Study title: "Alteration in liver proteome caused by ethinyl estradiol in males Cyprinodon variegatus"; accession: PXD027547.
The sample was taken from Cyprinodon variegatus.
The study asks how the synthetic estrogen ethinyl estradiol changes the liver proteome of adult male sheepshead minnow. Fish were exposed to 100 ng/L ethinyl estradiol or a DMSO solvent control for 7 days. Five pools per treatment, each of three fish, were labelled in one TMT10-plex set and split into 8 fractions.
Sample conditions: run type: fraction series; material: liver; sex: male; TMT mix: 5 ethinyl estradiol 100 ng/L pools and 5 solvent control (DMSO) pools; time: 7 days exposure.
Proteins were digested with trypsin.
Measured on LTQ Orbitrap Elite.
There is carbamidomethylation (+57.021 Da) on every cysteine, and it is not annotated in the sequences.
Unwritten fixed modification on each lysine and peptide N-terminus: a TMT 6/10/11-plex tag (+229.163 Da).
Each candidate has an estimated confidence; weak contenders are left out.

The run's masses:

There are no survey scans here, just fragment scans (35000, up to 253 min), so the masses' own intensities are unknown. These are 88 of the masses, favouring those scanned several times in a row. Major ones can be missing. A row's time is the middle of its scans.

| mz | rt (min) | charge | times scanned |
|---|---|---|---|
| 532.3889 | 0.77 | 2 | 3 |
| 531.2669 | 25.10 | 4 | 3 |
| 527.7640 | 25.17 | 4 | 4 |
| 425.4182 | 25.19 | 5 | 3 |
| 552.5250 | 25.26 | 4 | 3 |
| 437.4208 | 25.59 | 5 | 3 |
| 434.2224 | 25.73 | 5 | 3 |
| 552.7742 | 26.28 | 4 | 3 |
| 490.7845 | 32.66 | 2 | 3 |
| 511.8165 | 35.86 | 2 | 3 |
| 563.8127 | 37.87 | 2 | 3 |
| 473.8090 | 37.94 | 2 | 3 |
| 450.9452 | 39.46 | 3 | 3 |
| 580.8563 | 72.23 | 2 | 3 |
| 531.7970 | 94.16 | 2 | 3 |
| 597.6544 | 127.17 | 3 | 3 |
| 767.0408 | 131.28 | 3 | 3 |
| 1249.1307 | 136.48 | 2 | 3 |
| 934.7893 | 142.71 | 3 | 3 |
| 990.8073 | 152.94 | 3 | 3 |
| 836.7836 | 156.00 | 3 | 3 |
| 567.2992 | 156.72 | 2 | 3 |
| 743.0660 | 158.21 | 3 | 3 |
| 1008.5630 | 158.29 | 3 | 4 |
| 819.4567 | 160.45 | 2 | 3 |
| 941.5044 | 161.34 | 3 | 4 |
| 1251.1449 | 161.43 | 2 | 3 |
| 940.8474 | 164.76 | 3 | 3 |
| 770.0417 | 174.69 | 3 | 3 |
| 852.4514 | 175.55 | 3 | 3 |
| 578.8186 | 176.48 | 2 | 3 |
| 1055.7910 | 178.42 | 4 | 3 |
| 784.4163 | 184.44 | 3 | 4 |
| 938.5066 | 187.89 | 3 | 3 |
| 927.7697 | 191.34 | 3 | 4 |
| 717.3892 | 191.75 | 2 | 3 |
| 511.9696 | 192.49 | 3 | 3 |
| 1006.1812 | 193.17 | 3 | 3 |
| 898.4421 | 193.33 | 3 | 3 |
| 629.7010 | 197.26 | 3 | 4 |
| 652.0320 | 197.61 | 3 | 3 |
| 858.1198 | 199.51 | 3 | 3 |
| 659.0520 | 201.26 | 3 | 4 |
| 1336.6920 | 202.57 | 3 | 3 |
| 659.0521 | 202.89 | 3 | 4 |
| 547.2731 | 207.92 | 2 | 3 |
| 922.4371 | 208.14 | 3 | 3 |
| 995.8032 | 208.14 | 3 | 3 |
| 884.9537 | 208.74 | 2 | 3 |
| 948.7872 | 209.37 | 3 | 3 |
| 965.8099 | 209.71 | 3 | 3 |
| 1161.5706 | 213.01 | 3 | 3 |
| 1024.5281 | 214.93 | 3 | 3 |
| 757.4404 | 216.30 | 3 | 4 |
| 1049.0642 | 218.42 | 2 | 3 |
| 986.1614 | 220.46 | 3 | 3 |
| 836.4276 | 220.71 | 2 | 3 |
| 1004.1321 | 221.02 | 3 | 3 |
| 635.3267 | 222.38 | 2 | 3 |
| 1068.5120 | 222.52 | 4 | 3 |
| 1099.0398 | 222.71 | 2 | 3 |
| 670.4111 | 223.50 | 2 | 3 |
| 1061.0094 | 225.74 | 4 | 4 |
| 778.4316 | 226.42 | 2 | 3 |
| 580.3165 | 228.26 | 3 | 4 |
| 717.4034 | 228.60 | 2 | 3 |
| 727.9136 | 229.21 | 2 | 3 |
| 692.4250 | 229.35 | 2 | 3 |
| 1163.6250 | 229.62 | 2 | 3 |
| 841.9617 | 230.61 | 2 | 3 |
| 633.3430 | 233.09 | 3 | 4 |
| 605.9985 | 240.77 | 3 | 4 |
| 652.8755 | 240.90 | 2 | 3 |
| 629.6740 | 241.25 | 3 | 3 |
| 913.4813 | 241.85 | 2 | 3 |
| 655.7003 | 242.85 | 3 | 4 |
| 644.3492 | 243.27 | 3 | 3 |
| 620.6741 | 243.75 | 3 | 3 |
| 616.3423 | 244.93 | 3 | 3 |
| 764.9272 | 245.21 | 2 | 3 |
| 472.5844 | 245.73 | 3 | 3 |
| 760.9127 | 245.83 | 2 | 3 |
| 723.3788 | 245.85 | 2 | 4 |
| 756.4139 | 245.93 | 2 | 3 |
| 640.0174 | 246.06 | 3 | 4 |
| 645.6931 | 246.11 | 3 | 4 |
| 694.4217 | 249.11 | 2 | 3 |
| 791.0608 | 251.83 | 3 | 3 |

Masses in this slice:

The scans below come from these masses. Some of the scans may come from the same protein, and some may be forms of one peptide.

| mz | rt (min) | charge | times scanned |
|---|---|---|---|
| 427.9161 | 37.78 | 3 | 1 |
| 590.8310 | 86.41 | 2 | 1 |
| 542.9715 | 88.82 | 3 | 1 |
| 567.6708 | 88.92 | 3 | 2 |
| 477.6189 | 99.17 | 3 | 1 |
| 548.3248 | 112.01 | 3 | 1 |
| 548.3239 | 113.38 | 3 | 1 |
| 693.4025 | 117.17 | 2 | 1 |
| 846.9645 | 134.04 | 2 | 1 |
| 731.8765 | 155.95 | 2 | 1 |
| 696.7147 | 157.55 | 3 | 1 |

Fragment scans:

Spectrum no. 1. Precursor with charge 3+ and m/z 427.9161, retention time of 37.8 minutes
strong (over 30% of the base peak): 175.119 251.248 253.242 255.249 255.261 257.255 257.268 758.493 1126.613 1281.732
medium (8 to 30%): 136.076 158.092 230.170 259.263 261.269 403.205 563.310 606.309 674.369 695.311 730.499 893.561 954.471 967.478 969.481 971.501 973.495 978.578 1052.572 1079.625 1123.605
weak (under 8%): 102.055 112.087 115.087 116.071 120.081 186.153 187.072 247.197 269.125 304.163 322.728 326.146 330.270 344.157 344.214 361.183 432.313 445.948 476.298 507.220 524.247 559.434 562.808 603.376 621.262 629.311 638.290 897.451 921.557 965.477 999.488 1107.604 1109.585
Peptide: KGNYGER
How sure: 95%
Source protein: a variant or close relative of Histone H2A (A0A3Q2CXV7)
Matched peaks: 1281.732: parent | 175.119: y1 | 758.493: b3 | 893.561: a4 | 230.170: cleaved tag | 978.578: b5 | 695.311: y6 | 136.076: immonium Y | 730.499: a3 | 158.092: y1-NH3 | 921.557: b4 | 559.434: a1 | 112.087: immonium R-NH3 | 524.247: y4 | 361.183: y3 | 344.157: y3-NH3 | 621.262: y5-NH3 | 507.220: y4-NH3 | 638.290: y5 | 102.055: immonium E | 304.163: y2 | 322.728: b2²⁺

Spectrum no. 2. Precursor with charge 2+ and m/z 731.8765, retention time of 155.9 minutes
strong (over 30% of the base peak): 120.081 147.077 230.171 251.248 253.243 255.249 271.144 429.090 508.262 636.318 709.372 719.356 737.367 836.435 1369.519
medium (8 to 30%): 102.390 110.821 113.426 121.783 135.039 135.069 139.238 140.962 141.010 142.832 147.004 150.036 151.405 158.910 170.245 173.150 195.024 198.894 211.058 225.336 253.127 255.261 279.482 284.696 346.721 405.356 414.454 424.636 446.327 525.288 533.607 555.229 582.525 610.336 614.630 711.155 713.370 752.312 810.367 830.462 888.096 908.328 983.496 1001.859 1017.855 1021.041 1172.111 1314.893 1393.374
Peptide: YDQTVFYGLQ
How sure: 99%
Source protein: Nicotinamide phosphoribosyltransferase (A0A3Q2C6D6)
Matched peaks: 737.367: b4 | 836.435: b5 | 147.077: y1 | 709.372: a4 | 719.356: b4-H2O | 508.262: b2 | 636.318: b3 | 230.171: cleaved tag | 120.081: immonium F | 983.496: b6

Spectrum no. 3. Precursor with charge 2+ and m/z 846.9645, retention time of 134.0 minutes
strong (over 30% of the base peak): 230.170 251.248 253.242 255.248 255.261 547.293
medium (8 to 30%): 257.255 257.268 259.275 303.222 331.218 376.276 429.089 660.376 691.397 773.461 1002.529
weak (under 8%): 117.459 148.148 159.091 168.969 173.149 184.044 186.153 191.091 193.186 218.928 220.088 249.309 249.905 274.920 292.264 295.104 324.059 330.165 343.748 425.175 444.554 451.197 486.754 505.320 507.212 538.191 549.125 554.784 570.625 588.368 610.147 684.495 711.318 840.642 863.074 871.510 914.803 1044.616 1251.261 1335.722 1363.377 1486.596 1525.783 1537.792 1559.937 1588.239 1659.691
Peptide: TTDLLNDWEK
How sure: 99%
Source protein: Dynein, cytoplasmic 1, heavy chain 1 (A0A3Q2D1J2)
Matched peaks: 547.293: b3 | 230.170: cleaved tag | 660.376: b4 | 376.276: y1 | 1002.529: b7 | 691.397: y3 | 773.461: b5 | 303.222: a1 | 331.218: b1 | 505.320: y2 | 159.091: immonium W | 330.165: internal TDL

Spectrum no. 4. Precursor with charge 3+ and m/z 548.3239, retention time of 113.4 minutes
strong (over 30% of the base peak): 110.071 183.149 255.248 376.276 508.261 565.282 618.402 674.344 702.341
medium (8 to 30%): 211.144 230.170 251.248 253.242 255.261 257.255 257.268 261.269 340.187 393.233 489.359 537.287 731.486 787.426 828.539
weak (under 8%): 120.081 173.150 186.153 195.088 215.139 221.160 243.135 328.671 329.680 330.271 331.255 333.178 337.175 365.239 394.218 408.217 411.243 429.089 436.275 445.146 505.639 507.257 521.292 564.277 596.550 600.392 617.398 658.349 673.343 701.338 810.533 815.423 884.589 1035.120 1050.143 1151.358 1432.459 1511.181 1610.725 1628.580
Peptide: YN(+0.98)GHLPIEIK
How sure: 99%
Source protein: Nicotinamide phosphoribosyltransferase (A0A3Q2C6D6)
Matched peaks: 565.282: b3 | 674.344: a4 | 702.341: b4 | 110.071: immonium H | 618.402: y3 | 508.261: b2 | 183.149: internal LP-CO | 376.276: y1 | 230.170: cleaved tag | 489.359: y2 | 731.486: y4 | 828.539: y5 | 393.233: b1 | 340.187: internal PIE | 211.144: internal LP | 787.426: a5 | 537.287: a3 | 600.392: y3-H2O | 365.239: a1 | 815.423: b5 | 243.135: internal IE | 215.139: internal IE-CO | 408.217: b5²⁺ | 195.088: internal GH | 810.533: y5-H2O

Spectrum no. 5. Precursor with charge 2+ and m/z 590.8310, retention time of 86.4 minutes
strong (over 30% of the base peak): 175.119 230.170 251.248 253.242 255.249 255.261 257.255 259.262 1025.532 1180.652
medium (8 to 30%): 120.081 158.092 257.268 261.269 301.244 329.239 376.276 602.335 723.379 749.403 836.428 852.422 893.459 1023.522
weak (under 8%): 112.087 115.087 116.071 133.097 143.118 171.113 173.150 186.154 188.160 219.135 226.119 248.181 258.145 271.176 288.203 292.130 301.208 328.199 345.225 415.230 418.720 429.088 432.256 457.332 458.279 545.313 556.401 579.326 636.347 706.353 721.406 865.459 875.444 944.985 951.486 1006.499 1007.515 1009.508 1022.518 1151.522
Peptide: VESGFSGIR
How sure: 99%
Source protein: alpha-1,2-Mannosidase (A0A3Q2GN43)
Matched peaks: 230.170: cleaved tag | 1180.652: parent | 175.119: y1 | 602.335: b4 | 120.081: immonium F | 893.459: b7 | 723.379: y7 | 852.422: y8 | 749.403: b5 | 301.244: a1 | 158.092: y1-NH3 | 836.428: b6 | 329.239: b1 | 721.406: a5 | 458.279: b2 | 636.347: y6 | 271.176: y2-NH3 | 415.230: y4-NH3 | 545.313: b3 | 112.087: immonium R-NH3 | 865.459: a7 | 328.199: y3-NH3 | 875.444: b7-H2O | 292.130: internal SGF | 345.225: y3 | 288.203: y2 | 432.256: y4 | 258.145: internal SGI | 579.326: y5 | 706.353: y7-NH3

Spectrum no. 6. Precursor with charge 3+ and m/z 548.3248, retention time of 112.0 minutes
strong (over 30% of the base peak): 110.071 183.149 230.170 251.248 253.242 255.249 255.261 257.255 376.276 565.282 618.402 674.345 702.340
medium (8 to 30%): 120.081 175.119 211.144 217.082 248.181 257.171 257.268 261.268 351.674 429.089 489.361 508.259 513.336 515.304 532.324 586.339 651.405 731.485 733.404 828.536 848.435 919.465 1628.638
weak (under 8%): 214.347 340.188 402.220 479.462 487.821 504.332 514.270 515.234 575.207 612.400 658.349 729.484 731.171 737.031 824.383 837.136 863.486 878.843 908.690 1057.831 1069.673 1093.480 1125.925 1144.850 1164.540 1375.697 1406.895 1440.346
The same precursor as scan 4. Shared peaks include scan 4's b2, b3, b4, y1, y2, y3, y4 and y5.
Peptide: YN(+0.98)GHLPIEIK
How sure: 98%
Source protein: Nicotinamide phosphoribosyltransferase (A0A3Q2C6D6)
Matched peaks: 674.345: a4 | 565.282: b3 | 376.276: y1 | 110.071: immonium H | 230.170: cleaved tag | 618.402: y3 | 702.340: b4 | 508.259: b2 | 828.536: y5 | 731.485: y4 | 489.361: y2 | 351.674: b4²⁺ | 340.188: internal PIE

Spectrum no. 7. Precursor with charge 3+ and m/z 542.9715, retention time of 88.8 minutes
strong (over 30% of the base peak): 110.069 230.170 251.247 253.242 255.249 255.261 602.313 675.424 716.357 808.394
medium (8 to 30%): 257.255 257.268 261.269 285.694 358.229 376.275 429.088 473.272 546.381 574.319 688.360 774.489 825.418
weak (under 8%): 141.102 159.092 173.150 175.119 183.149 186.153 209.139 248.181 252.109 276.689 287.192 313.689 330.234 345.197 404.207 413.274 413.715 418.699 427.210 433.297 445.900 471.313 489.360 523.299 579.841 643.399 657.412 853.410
Peptide: GWENHVEGLK
How sure: 99%
Source protein: Dynein, cytoplasmic 1, heavy chain 1 (A0A3Q2D1J2)
Matched peaks: 716.357: b4 | 602.313: b3 | 675.424: y4 | 230.170: cleaved tag | 825.418: a5 | 546.381: y3 | 688.360: a4 | 376.275: y1 | 574.319: a3 | 473.272: b2 | 774.489: y5 | 287.192: b1 | 657.412: y4-H2O | 853.410: b5 | 489.360: y2 | 159.092: immonium W | 427.210: b5²⁺ | 418.699: b5-NH3²⁺ | 252.109: internal NH

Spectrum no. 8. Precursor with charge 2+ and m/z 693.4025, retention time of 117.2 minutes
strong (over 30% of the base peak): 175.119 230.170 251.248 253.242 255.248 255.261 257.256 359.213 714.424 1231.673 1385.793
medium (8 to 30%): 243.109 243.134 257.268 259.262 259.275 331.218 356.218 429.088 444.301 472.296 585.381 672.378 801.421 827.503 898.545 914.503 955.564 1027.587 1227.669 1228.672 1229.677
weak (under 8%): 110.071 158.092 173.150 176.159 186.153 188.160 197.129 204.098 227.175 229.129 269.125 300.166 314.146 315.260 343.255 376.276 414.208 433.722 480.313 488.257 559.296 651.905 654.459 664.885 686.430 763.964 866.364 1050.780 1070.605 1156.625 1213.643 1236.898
Peptide: EILELAGNAAR
How sure: 99%
Source protein: Histone H2A (A0A3Q2CXV7)
Matched peaks: 714.424: b4 | 230.170: cleaved tag | 1385.793: parent | 175.119: y1 | 359.213: b1 | 827.503: b5 | 331.218: a1 | 1027.587: y10 | 585.381: b3 | 472.296: b2 | 672.378: y7 | 356.218: internal ILE | 801.421: y8 | 898.545: b6 | 914.503: y9 | 243.109: internal AGN | 444.301: a2 | 955.564: b7 | 559.296: y6 | 158.092: y1-NH3 | 314.146: internal AGNA | 488.257: y5 | 414.208: y4-NH3 | 229.129: y2-NH3 | 300.166: y3-NH3 | 686.430: a4

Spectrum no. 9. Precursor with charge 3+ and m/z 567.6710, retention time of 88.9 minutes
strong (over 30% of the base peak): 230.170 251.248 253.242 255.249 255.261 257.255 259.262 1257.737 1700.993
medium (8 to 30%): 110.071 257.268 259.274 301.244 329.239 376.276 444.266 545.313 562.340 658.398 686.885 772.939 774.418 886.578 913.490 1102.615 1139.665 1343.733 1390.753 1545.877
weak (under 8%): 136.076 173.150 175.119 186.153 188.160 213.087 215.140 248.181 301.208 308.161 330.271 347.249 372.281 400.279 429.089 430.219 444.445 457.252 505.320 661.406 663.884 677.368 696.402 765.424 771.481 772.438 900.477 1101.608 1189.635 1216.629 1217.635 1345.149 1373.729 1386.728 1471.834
Peptide: VN(+0.98)TLIRPDGEK
How sure: 99%
Source protein: Large ribosomal subunit protein uL23 (A0A3Q2CFT6)
Matched peaks: 230.170: cleaved tag | 1257.737: y9 | 1700.993: parent | 444.266: b2 | 774.418: y5 | 562.340: y3 | 545.313: b3 | 658.398: b4 | 376.276: y1 | 686.885: y10²⁺ | 1139.665: b8 | 329.239: b1 | 301.244: a1 | 913.490: y6-NH3 | 677.368: y4 | 771.481: b5 | 457.252: y6-NH3²⁺ | 505.320: y2

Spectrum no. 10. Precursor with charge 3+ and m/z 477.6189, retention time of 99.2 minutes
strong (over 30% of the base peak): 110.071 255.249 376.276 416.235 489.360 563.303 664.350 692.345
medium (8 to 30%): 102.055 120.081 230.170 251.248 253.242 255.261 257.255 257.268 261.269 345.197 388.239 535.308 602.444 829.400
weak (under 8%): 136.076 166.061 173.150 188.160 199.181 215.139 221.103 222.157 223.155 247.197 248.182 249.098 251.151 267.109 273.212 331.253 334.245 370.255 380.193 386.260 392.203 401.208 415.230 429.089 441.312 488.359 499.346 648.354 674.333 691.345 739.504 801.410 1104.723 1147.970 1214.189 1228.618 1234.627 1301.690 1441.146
Peptide: DAFEHIIK
How sure: 99%
Source protein: Nicotinamide phosphoribosyltransferase (A0A3Q2C6D6)
Matched peaks: 110.071: immonium H | 692.345: b4 | 489.360: y2 | 563.303: b3 | 376.276: y1 | 416.235: b2 | 664.350: a4 | 829.400: b5 | 602.444: y3 | 535.308: a3 | 230.170: cleaved tag | 345.197: b1 | 388.239: a2 | 120.081: immonium F | 102.055: immonium E | 223.155: internal HI-CO | 801.410: a5 | 267.109: internal EH | 249.098: internal EH-H2O | 739.504: y4 | 251.151: internal HI | 674.333: b4-H2O | 370.255: y4²⁺ | 380.193: internal EHI

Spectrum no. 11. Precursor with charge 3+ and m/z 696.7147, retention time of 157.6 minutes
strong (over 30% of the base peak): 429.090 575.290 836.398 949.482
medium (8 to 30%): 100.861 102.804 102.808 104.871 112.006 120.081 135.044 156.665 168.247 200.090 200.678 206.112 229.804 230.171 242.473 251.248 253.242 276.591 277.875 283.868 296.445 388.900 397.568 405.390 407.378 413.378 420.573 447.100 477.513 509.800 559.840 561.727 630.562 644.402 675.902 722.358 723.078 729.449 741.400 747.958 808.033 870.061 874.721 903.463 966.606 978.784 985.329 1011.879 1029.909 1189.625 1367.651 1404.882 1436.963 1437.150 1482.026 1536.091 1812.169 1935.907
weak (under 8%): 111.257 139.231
Peptide: ETDFNILLATDSYK
How sure: 90%
Source protein: Nicotinamide phosphoribosyltransferase (A0A3Q2C6D6)
Matched peaks: 836.398: b5 | 575.290: b3 | 949.482: b6 | 230.171: cleaved tag | 722.358: b4 | 741.400: y4 | 120.081: immonium F

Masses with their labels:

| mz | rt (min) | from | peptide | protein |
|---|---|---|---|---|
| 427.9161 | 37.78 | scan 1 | KGNYGER | a variant or close relative of Histone H2A (A0A3Q2CXV7) |
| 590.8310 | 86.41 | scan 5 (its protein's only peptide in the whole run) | VESGFSGIR | alpha-1,2-Mannosidase (A0A3Q2GN43) (rests on one peptide) |
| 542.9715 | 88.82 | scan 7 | GWENHVEGLK | Dynein, cytoplasmic 1, heavy chain 1 (A0A3Q2D1J2) |
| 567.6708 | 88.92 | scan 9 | VN(+0.98)TLIRPDGEK | Large ribosomal subunit protein uL23 (A0A3Q2CFT6) |
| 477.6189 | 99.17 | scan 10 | DAFEHIIK | Nicotinamide phosphoribosyltransferase (A0A3Q2C6D6) |
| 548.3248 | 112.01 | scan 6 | YN(+0.98)GHLPIEIK | Nicotinamide phosphoribosyltransferase (A0A3Q2C6D6) |
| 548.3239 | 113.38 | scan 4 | YN(+0.98)GHLPIEIK | Nicotinamide phosphoribosyltransferase (A0A3Q2C6D6) |
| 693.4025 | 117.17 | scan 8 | EILELAGNAAR | Histone H2A (A0A3Q2CXV7) |
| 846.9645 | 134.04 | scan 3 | TTDLLNDWEK | Dynein, cytoplasmic 1, heavy chain 1 (A0A3Q2D1J2) |
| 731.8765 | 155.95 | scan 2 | YDQTVFYGLQ | Nicotinamide phosphoribosyltransferase (A0A3Q2C6D6) |
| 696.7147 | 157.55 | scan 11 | ETDFNILLATDSYK | Nicotinamide phosphoribosyltransferase (A0A3Q2C6D6) |

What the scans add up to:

- Scans 1 and 8: 2 peptides of Histone H2A (A0A3Q2CXV7) or of its close relatives.
- Scans 2, 4, 6, 10 and 11: 4 peptides of Nicotinamide phosphoribosyltransferase (A0A3Q2C6D6). These scans cover residues 5-18, 53-62, 107-116 and 259-266 of its 491 residues.
- Scans 3 and 7: 2 peptides of Dynein, cytoplasmic 1, heavy chain 1 (A0A3Q2D1J2). These scans cover residues 624-633 and 1206-1215 of its 1702 residues.